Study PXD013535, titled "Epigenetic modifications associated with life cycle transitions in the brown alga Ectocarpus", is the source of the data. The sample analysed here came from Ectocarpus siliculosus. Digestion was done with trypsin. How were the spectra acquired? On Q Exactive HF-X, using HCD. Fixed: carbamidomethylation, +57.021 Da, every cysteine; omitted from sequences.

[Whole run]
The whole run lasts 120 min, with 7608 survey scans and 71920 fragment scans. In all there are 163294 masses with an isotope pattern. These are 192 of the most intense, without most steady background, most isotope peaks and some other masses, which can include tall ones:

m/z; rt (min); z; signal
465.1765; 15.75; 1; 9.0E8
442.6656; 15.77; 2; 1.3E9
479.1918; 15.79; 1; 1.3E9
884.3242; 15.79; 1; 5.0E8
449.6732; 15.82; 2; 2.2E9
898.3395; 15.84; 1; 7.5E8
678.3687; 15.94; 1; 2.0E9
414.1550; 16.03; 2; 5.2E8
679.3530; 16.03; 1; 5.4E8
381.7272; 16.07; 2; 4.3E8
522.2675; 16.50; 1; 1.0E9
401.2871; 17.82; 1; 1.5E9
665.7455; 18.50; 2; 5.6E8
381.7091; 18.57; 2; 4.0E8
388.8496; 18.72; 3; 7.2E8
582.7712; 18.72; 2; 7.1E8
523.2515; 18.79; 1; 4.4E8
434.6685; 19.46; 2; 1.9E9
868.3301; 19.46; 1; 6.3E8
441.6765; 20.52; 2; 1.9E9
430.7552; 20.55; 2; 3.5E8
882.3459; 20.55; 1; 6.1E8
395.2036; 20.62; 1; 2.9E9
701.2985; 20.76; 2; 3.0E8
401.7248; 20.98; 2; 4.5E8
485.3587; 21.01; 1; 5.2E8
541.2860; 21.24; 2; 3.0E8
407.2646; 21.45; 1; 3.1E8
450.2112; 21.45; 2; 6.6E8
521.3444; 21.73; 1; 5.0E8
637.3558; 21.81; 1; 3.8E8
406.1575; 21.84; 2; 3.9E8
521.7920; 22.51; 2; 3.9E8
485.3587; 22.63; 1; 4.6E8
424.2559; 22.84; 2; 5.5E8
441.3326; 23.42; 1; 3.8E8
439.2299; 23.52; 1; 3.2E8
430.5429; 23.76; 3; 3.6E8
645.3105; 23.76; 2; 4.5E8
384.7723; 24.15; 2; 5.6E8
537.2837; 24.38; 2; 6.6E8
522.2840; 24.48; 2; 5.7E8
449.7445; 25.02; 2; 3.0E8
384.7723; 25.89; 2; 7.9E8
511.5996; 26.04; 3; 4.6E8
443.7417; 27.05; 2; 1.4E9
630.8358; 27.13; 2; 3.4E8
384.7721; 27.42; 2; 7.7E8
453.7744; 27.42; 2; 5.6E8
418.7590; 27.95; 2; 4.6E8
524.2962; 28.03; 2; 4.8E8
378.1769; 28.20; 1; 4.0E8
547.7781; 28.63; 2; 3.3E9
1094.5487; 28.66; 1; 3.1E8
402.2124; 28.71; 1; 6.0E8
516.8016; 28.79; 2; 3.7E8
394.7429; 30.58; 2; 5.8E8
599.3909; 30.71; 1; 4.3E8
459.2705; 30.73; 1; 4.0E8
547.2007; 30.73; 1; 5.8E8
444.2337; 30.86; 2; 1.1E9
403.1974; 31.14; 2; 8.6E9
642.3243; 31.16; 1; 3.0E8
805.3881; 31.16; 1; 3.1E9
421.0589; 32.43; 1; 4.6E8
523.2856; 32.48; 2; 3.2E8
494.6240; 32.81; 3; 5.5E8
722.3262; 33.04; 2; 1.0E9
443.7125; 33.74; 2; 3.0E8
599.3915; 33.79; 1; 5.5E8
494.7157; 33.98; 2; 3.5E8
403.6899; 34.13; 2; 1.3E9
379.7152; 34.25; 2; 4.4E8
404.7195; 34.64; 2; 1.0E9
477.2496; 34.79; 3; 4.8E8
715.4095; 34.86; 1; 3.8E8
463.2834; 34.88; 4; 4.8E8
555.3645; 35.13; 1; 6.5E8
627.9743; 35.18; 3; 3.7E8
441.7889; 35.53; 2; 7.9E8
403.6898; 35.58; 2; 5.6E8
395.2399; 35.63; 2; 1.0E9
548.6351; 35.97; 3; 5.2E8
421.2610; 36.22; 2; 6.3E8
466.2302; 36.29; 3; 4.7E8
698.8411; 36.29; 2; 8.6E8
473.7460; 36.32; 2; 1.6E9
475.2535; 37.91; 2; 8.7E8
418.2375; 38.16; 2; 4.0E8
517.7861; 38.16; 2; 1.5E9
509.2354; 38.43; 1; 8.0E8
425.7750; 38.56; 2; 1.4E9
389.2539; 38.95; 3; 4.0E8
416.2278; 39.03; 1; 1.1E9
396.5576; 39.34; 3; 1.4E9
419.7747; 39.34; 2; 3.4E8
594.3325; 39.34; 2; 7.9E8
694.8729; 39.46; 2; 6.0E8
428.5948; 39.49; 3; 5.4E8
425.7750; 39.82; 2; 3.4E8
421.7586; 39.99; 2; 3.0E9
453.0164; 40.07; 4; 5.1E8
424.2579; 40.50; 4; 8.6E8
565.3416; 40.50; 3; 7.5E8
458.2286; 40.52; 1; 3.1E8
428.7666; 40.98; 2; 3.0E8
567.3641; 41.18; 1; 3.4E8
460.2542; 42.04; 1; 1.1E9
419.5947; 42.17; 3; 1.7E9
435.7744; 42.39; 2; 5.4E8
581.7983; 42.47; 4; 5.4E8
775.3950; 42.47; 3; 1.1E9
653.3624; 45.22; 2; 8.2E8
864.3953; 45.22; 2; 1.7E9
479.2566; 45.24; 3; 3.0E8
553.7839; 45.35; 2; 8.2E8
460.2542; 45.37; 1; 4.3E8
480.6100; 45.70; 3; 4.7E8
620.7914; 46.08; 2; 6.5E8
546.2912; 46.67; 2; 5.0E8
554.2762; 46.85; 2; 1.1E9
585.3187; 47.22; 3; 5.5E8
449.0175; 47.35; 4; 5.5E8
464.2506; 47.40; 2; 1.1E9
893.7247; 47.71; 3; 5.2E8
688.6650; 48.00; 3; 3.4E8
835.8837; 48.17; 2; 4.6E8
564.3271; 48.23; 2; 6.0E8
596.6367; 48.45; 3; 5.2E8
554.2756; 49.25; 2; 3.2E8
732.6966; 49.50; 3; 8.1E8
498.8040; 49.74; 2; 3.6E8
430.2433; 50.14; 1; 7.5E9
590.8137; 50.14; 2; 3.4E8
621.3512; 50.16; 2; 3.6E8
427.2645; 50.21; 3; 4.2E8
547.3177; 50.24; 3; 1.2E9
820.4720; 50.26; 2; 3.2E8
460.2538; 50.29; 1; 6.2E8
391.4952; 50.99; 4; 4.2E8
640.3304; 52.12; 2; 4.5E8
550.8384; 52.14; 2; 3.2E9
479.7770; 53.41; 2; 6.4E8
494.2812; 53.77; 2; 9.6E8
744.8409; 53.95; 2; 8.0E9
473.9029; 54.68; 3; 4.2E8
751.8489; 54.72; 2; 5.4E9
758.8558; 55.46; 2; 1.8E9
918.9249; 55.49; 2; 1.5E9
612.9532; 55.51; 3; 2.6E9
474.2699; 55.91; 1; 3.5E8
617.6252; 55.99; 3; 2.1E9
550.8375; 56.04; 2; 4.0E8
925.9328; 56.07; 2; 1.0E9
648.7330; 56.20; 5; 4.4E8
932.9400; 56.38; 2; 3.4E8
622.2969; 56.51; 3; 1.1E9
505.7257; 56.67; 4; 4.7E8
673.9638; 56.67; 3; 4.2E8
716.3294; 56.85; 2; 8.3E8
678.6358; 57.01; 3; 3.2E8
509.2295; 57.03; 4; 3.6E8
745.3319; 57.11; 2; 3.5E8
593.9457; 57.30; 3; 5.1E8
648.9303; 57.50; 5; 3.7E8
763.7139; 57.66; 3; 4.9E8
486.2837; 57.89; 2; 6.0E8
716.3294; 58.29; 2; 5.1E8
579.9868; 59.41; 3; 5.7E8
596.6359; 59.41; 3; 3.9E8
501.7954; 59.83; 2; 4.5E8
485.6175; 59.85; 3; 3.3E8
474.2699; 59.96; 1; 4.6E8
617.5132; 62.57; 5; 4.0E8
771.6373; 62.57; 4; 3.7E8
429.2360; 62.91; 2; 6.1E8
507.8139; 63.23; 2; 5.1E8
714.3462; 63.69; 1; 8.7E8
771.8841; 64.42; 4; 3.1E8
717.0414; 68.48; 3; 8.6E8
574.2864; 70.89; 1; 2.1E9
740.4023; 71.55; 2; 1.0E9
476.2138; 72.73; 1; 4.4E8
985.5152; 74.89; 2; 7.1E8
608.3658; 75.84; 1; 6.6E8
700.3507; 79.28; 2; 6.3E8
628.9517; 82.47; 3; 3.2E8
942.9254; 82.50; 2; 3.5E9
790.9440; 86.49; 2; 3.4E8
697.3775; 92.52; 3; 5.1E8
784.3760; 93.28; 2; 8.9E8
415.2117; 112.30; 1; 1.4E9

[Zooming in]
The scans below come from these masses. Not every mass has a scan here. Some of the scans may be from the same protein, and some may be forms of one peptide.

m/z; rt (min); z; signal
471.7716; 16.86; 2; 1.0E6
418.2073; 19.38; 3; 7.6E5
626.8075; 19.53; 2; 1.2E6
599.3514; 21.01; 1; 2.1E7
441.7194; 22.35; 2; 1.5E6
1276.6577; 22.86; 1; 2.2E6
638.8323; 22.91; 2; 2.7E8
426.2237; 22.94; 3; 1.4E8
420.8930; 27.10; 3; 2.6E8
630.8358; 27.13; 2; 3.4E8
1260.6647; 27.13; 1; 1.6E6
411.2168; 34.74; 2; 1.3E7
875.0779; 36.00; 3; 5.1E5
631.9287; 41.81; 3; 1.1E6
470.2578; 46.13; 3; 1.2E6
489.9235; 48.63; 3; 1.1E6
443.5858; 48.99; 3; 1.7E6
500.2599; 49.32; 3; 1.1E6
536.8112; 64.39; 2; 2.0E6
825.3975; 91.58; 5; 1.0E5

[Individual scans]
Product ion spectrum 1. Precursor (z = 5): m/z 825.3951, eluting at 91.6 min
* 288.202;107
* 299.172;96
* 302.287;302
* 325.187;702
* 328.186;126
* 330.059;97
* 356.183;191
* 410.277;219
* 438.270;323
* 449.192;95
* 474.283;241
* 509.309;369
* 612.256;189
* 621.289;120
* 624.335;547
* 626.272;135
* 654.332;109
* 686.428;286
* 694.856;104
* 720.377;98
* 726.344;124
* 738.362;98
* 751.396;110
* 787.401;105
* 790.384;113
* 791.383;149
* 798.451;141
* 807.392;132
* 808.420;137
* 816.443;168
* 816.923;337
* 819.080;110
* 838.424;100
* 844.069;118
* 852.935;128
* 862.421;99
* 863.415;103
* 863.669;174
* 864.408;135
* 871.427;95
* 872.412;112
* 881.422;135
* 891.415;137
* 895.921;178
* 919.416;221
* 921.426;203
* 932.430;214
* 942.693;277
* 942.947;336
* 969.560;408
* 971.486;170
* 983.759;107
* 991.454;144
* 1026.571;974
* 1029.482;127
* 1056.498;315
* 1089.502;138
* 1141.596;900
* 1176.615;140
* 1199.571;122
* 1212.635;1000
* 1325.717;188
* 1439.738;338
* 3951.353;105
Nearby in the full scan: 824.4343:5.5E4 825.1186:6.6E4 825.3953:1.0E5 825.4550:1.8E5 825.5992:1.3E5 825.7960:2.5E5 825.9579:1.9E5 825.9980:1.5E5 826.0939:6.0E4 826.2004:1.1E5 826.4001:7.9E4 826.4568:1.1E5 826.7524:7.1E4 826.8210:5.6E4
Shortlist:
1) [Acetyl]-AEISTEDAVEQLHQMFGDYDKTALANVLEAHGGHVER (possible)
Source protein: CUE domain-containing protein (Esi_0046_0040, D7G1U7), if the peptide is right
Fragment assignments:
mz,ion
328.19,a3
356.18,b3
654.33,y6
694.86,y13^2
751.40,y14^2
791.38,y7
844.07,y23^3
862.42,y8
932.43,y25^3
991.45,y9

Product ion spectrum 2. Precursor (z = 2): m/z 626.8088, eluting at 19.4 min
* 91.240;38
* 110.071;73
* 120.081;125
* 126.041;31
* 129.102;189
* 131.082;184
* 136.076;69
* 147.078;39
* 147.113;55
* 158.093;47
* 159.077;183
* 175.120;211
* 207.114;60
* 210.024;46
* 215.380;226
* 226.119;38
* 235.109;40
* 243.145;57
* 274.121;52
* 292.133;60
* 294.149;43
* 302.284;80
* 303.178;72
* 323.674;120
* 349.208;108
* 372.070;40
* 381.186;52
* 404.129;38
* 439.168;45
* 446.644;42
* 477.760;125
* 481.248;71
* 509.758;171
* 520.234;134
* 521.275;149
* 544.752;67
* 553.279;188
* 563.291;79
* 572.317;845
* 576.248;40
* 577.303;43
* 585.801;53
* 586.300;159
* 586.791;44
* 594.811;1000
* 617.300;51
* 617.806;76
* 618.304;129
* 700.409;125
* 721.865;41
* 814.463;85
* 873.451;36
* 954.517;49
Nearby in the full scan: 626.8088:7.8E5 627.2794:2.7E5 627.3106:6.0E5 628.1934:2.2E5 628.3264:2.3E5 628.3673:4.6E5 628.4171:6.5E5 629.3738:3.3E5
Shortlist:
1) FSGM[Oxidation]NKPTAGAR (confident)
Source protein: Glutathione S-transferase (GST, D7G2C3)
Fragment assignments:
mz,ion
120.08,immonium F
158.09,y1-17
175.12,y1
207.11,a2
235.11,b2
274.12,b3-18
292.13,b3
303.18,y3
439.17,b4
477.76,y10-64^2
481.25,y9^2
509.76,y10^2
521.28,y11-64^2
544.75,y11-17^2
553.28,y11^2
572.32,y6
594.81,parent-64^2
617.81,parent-18^2
618.30,parent-17^2
700.41,y7
814.46,y8
954.52,y10-64

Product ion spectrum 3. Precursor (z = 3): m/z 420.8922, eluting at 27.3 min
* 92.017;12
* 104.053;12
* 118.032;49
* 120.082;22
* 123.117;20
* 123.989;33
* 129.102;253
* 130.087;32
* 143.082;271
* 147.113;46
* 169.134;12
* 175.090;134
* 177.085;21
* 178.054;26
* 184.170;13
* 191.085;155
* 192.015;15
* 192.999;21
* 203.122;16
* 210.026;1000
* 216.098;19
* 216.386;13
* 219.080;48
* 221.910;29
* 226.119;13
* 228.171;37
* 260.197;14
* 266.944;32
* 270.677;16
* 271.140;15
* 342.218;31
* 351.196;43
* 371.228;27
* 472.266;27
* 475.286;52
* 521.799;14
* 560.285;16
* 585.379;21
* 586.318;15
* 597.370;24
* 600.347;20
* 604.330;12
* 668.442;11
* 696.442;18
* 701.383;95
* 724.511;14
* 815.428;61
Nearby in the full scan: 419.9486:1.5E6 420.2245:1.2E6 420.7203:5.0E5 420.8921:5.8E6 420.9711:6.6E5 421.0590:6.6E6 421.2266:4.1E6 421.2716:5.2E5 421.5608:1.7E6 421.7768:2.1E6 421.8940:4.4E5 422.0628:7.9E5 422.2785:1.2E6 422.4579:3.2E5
Shortlist:
1) SMVKNPETNLK (confident)
Source protein: Glyceraldehyde-3-phosphate dehydrogenase (GAP, D7FSU9)
Fragment assignments:
mz,ion
104.05,immonium M
129.10,y1-18
130.09,y1-17
147.11,y1
191.09,a2
219.08,b2
260.20,y2
351.20,y6^2
472.27,y8^2
475.29,y4
521.80,y9^2
560.29,b5
586.32,y5-18
604.33,y5
701.38,y6
815.43,y7

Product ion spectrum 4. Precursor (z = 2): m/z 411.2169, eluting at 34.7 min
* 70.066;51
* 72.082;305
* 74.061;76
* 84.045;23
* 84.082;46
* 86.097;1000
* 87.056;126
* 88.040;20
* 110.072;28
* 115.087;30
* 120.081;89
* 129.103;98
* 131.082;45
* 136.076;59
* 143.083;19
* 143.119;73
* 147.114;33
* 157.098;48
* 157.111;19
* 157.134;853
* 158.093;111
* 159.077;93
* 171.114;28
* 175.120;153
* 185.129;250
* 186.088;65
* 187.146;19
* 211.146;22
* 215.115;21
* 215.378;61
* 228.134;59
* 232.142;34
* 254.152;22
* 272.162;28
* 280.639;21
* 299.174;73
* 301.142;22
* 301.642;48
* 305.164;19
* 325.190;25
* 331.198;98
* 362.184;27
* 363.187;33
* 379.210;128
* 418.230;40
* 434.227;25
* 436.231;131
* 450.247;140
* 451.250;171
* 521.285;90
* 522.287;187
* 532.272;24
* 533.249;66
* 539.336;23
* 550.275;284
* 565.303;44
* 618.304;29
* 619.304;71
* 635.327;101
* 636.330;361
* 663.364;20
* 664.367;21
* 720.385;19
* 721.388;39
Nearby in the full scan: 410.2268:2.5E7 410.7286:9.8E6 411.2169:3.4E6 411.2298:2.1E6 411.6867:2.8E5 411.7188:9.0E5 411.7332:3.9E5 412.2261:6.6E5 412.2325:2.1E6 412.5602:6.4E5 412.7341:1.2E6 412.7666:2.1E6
Shortlist:
1) TGINGFGR (confident)
Source protein: Glyceraldehyde-3-phosphate dehydrogenase (GAP, D7FSU9)
Fragment assignments:
mz,ion
74.06,a1
86.10,immonium L/I
87.06,immonium N
120.08,immonium F
131.08,a2
157.11,y1-18
158.09,y1-17
159.08,b2
175.12,y1
215.12,y2-17
232.14,y2
254.15,b3-18
272.16,b3
362.18,y3-17
379.21,y3
436.23,y4
533.25,y5-17
550.28,y5
663.36,y6
720.39,y7

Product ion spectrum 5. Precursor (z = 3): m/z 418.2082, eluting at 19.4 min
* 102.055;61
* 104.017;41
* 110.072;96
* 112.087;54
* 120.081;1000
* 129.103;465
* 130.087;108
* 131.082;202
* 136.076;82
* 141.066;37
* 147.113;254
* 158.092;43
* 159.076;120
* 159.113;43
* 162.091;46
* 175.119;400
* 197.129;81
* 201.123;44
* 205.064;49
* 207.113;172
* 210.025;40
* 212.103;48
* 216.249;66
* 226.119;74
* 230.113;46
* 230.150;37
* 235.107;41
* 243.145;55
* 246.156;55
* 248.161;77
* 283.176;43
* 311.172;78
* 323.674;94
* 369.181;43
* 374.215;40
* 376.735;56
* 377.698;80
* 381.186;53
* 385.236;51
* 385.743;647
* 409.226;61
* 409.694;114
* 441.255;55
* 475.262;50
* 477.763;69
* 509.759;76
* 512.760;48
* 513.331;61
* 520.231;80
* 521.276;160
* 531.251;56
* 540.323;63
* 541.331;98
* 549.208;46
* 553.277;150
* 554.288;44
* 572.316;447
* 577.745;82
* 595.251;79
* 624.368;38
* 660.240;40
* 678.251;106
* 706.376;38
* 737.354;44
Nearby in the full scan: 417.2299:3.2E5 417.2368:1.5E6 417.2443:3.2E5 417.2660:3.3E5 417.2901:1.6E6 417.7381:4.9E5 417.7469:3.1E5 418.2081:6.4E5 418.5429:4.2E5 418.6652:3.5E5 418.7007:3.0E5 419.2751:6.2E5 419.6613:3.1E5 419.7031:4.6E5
Same neutral mass as scan 2, in a different charge state and at about the same time. Shared peaks include scan 2's b2, y1, y6, y10^2 and y11^2.
Shortlist:
1) FSGM[Oxidation]NKPTAGAR (confident)
Source protein: Glutathione S-transferase (GST, D7G2C3)
Fragment assignments:
mz,ion
112.09,immonium R-17
120.08,immonium F
158.09,y1-17
175.12,y1
207.11,a2
212.10,int. TAG-18
230.11,int. TAG
235.11,b2
246.16,y2
374.22,y4
475.26,y5
477.76,y10-64^2
509.76,y10^2
521.28,y11-64^2
553.28,y11^2
572.32,y6

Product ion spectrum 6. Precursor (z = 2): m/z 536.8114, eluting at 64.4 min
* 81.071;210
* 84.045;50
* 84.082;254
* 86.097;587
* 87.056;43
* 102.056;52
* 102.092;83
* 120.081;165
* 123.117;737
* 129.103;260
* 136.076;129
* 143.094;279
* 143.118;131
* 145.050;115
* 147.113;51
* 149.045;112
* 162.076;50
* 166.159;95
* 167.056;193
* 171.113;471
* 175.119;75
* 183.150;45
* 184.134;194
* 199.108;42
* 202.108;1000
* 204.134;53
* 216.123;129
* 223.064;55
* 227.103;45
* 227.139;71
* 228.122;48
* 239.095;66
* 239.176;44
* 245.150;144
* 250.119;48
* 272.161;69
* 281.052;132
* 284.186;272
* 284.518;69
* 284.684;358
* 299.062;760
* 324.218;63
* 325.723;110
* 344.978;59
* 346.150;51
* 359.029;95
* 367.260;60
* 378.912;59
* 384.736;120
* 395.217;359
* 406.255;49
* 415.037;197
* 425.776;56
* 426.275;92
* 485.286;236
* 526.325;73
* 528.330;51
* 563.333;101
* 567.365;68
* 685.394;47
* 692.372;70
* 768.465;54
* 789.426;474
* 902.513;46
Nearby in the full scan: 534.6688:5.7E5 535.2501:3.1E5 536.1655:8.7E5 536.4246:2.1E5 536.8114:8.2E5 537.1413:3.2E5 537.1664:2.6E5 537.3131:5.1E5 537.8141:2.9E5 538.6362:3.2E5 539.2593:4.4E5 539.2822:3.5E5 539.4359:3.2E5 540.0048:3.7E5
Shortlist:
1) VALPEQFLR (confident)
Source protein: CUE domain-containing protein (Esi_0046_0040, D7G1U7)
Fragment assignments:
mz,ion
84.05,immonium E-18
86.10,immonium L/I
102.06,immonium E
120.08,immonium F
143.12,a2
171.11,b2
175.12,y1
395.22,y6^2
563.33,y4
692.37,y5
789.43,y6
902.51,y7

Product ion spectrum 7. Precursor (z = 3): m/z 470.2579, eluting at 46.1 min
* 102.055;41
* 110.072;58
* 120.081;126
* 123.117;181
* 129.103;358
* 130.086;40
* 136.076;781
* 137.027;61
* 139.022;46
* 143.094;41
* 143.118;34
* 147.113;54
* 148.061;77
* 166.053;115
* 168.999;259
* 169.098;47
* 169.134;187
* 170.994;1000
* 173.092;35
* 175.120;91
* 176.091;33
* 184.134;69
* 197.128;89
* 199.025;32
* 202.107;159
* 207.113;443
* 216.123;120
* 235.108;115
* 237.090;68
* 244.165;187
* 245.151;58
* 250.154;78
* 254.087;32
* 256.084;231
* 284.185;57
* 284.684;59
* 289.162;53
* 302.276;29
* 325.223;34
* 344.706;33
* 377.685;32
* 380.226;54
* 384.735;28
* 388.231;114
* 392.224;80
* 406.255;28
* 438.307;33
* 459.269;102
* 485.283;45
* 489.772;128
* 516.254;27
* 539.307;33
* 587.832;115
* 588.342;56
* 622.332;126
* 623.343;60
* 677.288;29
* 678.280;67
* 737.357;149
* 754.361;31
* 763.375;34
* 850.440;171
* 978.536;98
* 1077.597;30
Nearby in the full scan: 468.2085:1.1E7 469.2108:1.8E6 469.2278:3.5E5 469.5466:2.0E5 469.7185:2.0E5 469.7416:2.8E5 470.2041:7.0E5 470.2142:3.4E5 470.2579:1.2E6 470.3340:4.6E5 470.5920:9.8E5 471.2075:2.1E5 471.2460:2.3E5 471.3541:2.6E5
Shortlist:
1) YAPVKLDYAVNR (confident)
Source protein: Glutathione S-transferase (GST, D7G2C3)
Fragment assignments:
mz,ion
136.08,immonium Y
175.12,y1
207.11,a2
235.11,b2
289.16,y2
325.22,int. PVK
388.23,y3
392.22,y10^3
438.31,int. PVKL
459.27,y4
489.77,y8^2
539.31,y9^2
587.83,y10^2
622.33,y5
623.34,y11^2
737.36,y6
850.44,y7
978.54,y8
1077.60,y9

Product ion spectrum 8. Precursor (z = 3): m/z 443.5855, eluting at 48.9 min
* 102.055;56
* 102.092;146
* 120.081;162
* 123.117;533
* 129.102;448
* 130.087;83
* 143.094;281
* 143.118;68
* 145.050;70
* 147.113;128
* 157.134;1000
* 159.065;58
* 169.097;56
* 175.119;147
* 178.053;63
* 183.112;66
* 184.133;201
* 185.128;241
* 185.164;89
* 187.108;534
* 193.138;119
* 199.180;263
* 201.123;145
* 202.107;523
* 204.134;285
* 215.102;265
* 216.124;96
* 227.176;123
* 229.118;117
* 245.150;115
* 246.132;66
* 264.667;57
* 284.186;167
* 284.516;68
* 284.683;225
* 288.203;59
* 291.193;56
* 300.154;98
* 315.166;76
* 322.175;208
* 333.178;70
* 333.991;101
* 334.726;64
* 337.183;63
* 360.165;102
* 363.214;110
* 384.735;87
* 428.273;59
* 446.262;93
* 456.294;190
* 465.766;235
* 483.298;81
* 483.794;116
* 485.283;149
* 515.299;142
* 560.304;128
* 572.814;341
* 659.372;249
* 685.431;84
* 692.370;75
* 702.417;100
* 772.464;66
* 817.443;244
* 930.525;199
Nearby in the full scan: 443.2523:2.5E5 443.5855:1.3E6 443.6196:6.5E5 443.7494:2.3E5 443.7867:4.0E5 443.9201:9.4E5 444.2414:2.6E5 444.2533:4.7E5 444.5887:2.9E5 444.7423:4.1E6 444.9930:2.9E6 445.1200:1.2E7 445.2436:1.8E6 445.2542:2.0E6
Shortlist:
1) ALDVLDKQLEGK (confident)
Source protein: Glutathione S-transferase (GST, D7G2C3)
Fragment assignments:
mz,ion
102.06,immonium E
129.10,y1-18
130.09,y1-17
147.11,y1
157.13,a2
185.13,b2
187.11,y2-17
204.13,y2
300.15,b3
315.17,y3-18
333.18,y3
446.26,y4
465.77,y8^2
515.30,y9^2
572.81,y10^2
702.42,y6
817.44,y7
930.53,y8

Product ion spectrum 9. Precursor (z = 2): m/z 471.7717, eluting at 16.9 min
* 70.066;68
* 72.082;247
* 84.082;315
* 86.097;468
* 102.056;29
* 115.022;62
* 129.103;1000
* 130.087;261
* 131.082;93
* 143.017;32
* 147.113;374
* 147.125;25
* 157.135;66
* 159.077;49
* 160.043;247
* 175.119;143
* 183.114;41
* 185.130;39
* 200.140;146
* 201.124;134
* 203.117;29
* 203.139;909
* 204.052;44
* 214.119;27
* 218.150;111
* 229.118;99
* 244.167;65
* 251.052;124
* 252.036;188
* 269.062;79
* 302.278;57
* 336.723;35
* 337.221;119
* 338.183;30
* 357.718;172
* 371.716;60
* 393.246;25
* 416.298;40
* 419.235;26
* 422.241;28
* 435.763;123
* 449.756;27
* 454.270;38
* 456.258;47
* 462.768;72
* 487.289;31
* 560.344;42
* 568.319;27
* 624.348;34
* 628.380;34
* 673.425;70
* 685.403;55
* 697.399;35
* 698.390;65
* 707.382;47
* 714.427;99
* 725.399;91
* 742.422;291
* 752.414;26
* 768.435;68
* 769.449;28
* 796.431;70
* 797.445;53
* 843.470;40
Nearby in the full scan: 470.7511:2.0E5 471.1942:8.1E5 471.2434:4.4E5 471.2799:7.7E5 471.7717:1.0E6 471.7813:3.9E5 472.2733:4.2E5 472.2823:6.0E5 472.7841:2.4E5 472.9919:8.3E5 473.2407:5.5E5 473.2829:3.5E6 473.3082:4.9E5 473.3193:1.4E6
Shortlist:
1) VEARPATAK (confident)
Source protein: Glutathione S-transferase (GST, D7G2C3)
Fragment assignments:
mz,ion
70.07,immonium P
72.08,immonium V
84.08,immonium K-17
102.06,immonium E
129.10,y1-18
130.09,y1-17
147.11,y1
200.14,y2-18
201.12,a2
218.15,y2
229.12,b2
357.72,y7^2
422.24,y8^2
456.26,b4
462.77,parent-18^2
487.29,y5
624.35,b6
697.40,y7-17
707.38,b7-18
714.43,y7
725.40,b7
768.44,a8
796.43,b8
843.47,y8

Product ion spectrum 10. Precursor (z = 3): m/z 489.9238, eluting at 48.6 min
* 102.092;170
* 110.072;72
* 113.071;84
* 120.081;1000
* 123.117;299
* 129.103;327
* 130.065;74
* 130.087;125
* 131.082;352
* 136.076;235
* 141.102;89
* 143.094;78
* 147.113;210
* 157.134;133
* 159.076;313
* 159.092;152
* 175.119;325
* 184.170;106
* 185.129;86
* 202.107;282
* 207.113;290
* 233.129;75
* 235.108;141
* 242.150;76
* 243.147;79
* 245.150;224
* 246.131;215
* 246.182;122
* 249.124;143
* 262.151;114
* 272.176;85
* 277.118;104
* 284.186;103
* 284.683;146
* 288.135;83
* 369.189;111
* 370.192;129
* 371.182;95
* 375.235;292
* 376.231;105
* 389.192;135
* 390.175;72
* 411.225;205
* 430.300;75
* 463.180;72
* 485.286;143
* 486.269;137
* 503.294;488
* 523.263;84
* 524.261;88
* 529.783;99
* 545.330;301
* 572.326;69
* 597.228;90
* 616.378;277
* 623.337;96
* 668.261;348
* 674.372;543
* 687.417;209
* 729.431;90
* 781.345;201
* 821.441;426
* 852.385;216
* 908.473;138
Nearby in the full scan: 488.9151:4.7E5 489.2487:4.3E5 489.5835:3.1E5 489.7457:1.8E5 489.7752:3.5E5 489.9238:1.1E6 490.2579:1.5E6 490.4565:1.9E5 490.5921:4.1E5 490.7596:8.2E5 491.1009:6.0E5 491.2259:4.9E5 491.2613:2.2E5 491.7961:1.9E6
Shortlist:
1) GTDHDAALALQLSR (confident)
Source protein: CUE domain-containing protein (Esi_0046_0040, D7G1U7)
Fragment assignments:
mz,ion
110.07,immonium H
131.08,a2
159.08,b2
175.12,y1
243.15,y4-18^2
262.15,y2
375.24,y3
485.29,y4-18
486.27,y4-17
503.29,y4
597.23,b6
616.38,y5
668.26,b7
687.42,y6
781.35,b8
852.39,b9
Further peaks fit a co-eluting peptide: ASFEDAIVK, 2+, precursor 490.26. Ions: y1 147.11, y2 246.18, y4 430.30, y5 545.33, y6 674.37, y7 821.44, y8 908.47

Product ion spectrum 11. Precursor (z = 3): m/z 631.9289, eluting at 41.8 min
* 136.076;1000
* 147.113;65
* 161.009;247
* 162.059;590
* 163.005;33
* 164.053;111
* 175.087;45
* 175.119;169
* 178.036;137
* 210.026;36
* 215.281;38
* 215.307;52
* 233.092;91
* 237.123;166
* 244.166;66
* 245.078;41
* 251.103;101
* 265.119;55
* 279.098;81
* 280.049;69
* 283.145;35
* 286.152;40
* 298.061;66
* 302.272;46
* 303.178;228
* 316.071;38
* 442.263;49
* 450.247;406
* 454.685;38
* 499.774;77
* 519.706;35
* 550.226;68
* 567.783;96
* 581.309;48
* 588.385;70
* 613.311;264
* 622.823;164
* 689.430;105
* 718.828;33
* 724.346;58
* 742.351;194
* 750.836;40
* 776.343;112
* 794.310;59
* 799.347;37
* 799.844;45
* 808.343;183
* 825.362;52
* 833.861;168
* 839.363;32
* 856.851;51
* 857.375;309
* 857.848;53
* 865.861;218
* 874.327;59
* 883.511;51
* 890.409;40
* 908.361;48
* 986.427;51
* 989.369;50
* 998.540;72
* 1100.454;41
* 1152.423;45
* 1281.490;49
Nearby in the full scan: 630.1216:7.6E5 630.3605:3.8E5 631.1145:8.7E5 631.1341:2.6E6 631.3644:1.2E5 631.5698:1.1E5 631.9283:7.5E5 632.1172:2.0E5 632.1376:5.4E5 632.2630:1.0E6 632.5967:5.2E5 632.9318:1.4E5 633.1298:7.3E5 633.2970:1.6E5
Shortlist: unknown

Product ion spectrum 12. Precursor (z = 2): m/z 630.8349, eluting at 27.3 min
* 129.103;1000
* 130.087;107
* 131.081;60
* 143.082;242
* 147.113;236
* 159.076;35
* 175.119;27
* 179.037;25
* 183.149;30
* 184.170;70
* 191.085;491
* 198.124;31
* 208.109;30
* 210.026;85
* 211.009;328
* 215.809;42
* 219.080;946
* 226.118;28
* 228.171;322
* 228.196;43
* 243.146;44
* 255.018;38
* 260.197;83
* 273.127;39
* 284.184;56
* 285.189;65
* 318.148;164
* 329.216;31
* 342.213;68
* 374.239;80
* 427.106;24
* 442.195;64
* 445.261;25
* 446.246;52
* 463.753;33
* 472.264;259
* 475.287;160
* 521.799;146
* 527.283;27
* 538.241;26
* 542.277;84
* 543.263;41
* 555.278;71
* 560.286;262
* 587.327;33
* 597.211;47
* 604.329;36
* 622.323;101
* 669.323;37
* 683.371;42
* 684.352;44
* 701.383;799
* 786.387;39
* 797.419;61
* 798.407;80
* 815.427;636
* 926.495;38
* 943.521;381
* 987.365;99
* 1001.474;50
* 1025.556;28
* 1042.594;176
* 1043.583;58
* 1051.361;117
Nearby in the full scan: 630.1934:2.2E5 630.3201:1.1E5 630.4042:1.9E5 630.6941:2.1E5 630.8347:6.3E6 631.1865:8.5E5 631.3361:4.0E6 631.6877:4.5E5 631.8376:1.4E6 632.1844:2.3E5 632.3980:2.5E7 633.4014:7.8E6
The same neutral mass as scan 3, in a different charge state and at about the same time. The peaks in common include that scan's y1, y2, y4, y5, y6, y7, y8^2 and y9^2.
Shortlist:
1) SMVKNPETNLK (confident)
Source protein: Glyceraldehyde-3-phosphate dehydrogenase (GAP, D7FSU9)
Fragment assignments:
mz,ion
129.10,y1-18
130.09,y1-17
147.11,y1
191.09,a2
219.08,b2
228.17,int. VK
243.15,int. KN
260.20,y2
318.15,b3
342.21,int. VKN
374.24,y3
442.20,int. NPET
446.25,b4
463.75,y8-17^2
472.26,y8^2
475.29,y4
521.80,y9^2
542.28,b5-18
543.26,b5-17
555.28,int. PETNL
560.29,b5
604.33,y5
622.32,parent-17^2
683.37,y6-18
684.35,y6-17
701.38,y6
786.39,b7
797.42,y7-18
798.41,y7-17
815.43,y7
926.50,y8-17
943.52,y8
1001.47,b9
1025.56,y9-17
1042.59,y9

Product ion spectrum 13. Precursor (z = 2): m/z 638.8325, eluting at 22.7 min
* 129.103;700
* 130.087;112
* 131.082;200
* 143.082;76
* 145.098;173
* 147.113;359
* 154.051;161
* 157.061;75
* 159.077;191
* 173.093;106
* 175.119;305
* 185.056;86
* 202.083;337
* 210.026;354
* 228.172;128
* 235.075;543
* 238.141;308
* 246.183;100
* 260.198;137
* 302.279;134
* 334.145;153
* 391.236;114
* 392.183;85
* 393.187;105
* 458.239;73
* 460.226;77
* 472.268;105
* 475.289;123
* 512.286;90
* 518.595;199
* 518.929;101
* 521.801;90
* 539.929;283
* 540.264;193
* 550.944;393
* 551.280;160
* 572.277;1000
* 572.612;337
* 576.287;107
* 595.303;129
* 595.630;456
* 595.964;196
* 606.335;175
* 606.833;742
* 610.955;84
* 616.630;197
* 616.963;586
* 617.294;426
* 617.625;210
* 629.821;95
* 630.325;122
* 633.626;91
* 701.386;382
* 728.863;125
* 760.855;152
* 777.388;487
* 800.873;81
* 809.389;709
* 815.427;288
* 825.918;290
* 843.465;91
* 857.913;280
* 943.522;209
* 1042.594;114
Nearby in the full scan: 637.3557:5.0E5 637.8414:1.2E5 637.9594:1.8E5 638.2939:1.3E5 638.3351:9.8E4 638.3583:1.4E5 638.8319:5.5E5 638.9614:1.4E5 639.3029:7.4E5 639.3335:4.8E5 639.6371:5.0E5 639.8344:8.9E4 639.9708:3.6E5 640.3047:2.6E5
Against scan 12, the neutral mass is about 16.00 Da heavier. Recurring here: that scan's y2, y4, y6, y7, y8, y8^2, y9 and y9^2. Moved by the same mass: scan 12's b2 to 235.08, b3 to 334.15, b5 to 576.29.
Shortlist:
1) SM[Oxidation]VKNPETNLK (confident)
Source protein: Glyceraldehyde-3-phosphate dehydrogenase (GAP, D7FSU9)
Fragment assignments:
mz,ion
129.10,y1-18
130.09,y1-17
147.11,y1
235.08,b2
260.20,y2
334.15,b3
472.27,y8^2
475.29,y4
512.29,b5-64
521.80,y9^2
576.29,b5
606.83,parent-64^2
630.33,parent-17^2
701.39,y6
815.43,y7
943.52,y8
1042.59,y9

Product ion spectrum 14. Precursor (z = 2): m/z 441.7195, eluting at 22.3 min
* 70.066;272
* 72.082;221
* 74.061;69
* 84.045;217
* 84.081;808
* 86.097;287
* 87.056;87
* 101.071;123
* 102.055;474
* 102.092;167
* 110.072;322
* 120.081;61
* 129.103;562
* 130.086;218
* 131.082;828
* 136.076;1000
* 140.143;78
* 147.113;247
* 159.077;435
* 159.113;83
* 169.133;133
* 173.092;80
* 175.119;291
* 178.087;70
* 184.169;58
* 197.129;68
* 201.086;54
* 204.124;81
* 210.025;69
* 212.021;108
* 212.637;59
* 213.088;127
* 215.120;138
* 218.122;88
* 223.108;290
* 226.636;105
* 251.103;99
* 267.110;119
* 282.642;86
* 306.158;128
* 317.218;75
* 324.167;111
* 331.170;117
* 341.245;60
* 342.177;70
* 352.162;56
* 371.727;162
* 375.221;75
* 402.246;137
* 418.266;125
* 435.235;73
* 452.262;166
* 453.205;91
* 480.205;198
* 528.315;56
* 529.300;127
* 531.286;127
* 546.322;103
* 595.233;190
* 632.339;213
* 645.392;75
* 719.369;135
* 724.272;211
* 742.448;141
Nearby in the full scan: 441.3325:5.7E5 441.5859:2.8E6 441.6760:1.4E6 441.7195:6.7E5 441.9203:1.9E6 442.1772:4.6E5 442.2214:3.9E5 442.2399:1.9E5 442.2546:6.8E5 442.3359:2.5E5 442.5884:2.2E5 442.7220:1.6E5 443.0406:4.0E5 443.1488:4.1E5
Shortlist:
1) YSTEVQR (confident)
Source protein: Glutathione S-transferase (GST, D7G2C3)
Fragment assignments:
mz,ion
72.08,immonium V
74.06,immonium T
84.05,immonium E-18
101.07,immonium Q
102.06,immonium E
136.08,immonium Y
175.12,y1
223.11,a2
251.10,b2
402.25,y3
531.29,y4
632.34,y5
719.37,y6
Further peaks fit a co-eluting peptide: KSVHEPVQTGLK, 3+, precursor 441.59. Ions: y1 147.11, y3 317.22, y4 418.27, b4 452.26, y5 546.32, y6 645.39, y7 742.45

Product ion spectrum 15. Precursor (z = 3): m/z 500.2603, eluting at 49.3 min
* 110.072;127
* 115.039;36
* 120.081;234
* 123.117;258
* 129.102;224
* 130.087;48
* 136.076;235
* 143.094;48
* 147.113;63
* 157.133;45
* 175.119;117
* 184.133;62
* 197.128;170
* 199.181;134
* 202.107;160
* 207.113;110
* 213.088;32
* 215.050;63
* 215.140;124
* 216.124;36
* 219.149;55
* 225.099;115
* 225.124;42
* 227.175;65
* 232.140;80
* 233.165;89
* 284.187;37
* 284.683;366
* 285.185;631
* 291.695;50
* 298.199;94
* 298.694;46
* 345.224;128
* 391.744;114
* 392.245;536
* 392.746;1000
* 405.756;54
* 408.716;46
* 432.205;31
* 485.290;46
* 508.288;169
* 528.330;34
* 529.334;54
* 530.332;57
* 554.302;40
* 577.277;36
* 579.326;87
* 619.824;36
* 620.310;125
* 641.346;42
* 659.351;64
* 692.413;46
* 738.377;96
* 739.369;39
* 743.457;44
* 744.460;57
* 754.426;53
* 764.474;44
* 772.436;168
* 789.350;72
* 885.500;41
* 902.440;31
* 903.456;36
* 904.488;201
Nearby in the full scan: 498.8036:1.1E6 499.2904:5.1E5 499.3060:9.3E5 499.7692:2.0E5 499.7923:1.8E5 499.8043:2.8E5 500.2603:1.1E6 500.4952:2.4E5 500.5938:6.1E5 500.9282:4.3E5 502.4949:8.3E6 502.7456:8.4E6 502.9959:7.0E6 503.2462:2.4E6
Shortlist:
1) ELQSHPDLAYLGR (confident)
Source protein: CUE domain-containing protein (Esi_0046_0040, D7G1U7)
Fragment assignments:
mz,ion
110.07,immonium H
136.08,immonium Y
175.12,y1
215.14,a2
225.12,b2-18
232.14,y2
345.22,y3
508.29,y4
577.28,b5-18
579.33,y5
619.82,y11-18^2
620.31,y11-17^2
692.41,y6
789.35,b7-18
902.44,b8-18
904.49,y8

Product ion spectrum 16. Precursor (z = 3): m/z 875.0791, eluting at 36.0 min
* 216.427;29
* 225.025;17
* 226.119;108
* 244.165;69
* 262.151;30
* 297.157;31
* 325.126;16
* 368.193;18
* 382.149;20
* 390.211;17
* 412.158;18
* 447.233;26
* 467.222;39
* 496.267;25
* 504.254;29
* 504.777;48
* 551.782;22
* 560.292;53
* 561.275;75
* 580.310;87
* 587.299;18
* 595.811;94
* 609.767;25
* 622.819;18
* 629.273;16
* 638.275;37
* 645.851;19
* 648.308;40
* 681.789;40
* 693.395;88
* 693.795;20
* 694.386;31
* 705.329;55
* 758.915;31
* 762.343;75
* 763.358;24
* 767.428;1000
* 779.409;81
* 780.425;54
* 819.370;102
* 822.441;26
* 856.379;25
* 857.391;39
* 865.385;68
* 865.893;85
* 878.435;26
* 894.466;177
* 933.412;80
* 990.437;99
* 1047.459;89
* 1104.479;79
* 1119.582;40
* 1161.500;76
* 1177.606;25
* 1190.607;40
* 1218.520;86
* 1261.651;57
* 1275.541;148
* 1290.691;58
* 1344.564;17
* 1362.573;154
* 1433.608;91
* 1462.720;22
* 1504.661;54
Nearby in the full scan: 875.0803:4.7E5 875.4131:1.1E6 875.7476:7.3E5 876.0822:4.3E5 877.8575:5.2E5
Shortlist:
1) TVEHLLSNPQAASGGGGGGGGGGGSGGGGASR (confident)
Source protein: CUE domain-containing protein (Esi_0046_0040, D7G1U7)
Fragment assignments:
mz,ion
226.12,int. PQ
262.15,y2
297.16,int. PQA
368.19,int. PQAA
390.21,y4
447.23,y5
467.22,b4
496.27,b9^2
504.25,y6
551.78,b10-17^2
560.29,b10^2
561.28,y7
580.31,b5
587.30,b11-17^2
595.81,b11^2
609.77,y18^2
622.82,b12-17^2
629.27,y19-18^2
638.28,y19^2
648.31,y8
681.79,y20^2
693.40,b6
705.33,y9
762.34,y10
780.43,b7
819.37,y11
856.38,y24-18^2
865.39,y24^2
865.89,y24^2 isotope
894.47,b8
933.41,y13
990.44,y14
1047.46,y15
1104.48,y16
1119.58,b10
1161.50,y17
1190.61,b11
1218.52,y18
1261.65,b12
1275.54,y19
1344.56,y20-18
1362.57,y20
1433.61,y21
1462.72,b15
1504.66,y22

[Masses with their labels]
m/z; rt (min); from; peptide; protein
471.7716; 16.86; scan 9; VEARPATAK; GST
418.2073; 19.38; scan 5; FSGM[Oxidation]NKPTAGAR; GST
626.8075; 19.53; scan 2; FSGM[Oxidation]NKPTAGAR; GST
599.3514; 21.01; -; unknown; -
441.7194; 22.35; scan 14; YSTEVQR; GST
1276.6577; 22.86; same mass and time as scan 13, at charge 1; SM[Oxidation]VKNPETNLK; GAP
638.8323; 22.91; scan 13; SM[Oxidation]VKNPETNLK; GAP
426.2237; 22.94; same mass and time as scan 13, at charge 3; SM[Oxidation]VKNPETNLK; GAP
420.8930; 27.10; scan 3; SMVKNPETNLK; GAP
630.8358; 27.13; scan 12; SMVKNPETNLK; GAP
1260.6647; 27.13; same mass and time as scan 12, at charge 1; SMVKNPETNLK; GAP
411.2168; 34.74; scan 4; TGINGFGR; GAP
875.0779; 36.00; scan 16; TVEHLLSNPQAASGGGGGGGGGGGSGGGGASR; CUE domain-containing protein (D7G1U7)
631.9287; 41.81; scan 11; unknown; -
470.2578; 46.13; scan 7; YAPVKLDYAVNR; GST
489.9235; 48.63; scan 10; GTDHDAALALQLSR; CUE domain-containing protein (D7G1U7)
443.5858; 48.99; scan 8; ALDVLDKQLEGK; GST
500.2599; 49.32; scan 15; ELQSHPDLAYLGR; CUE domain-containing protein (D7G1U7)
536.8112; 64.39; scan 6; VALPEQFLR; CUE domain-containing protein (D7G1U7)
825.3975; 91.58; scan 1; [Acetyl]-AEISTEDAVEQLHQMFGDYDKTALANVLEAHGGHVER (uncertain); CUE domain-containing protein (D7G1U7), if the peptide is right

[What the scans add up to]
- Scans 2, 5, 7, 8, 9 and 14: 5 peptides of Glutathione S-transferase (GST, D7G2C3). These scans cover residues 46-57, 186-216 and 263-271 of its 290 residues.
- Scans 3, 4, 12 and 13: 2 peptides of Glyceraldehyde-3-phosphate dehydrogenase (GAP, D7FSU9). These scans cover residues 48-55 and 63-73 of its 385 residues.
- Scans 6, 10, 15 and 16: 4 peptides of CUE domain-containing protein (Esi_0046_0040, D7G1U7). These scans cover residues 39-84, 167-175 and 211-223 of its 344 residues. Scan 1 may belong here too.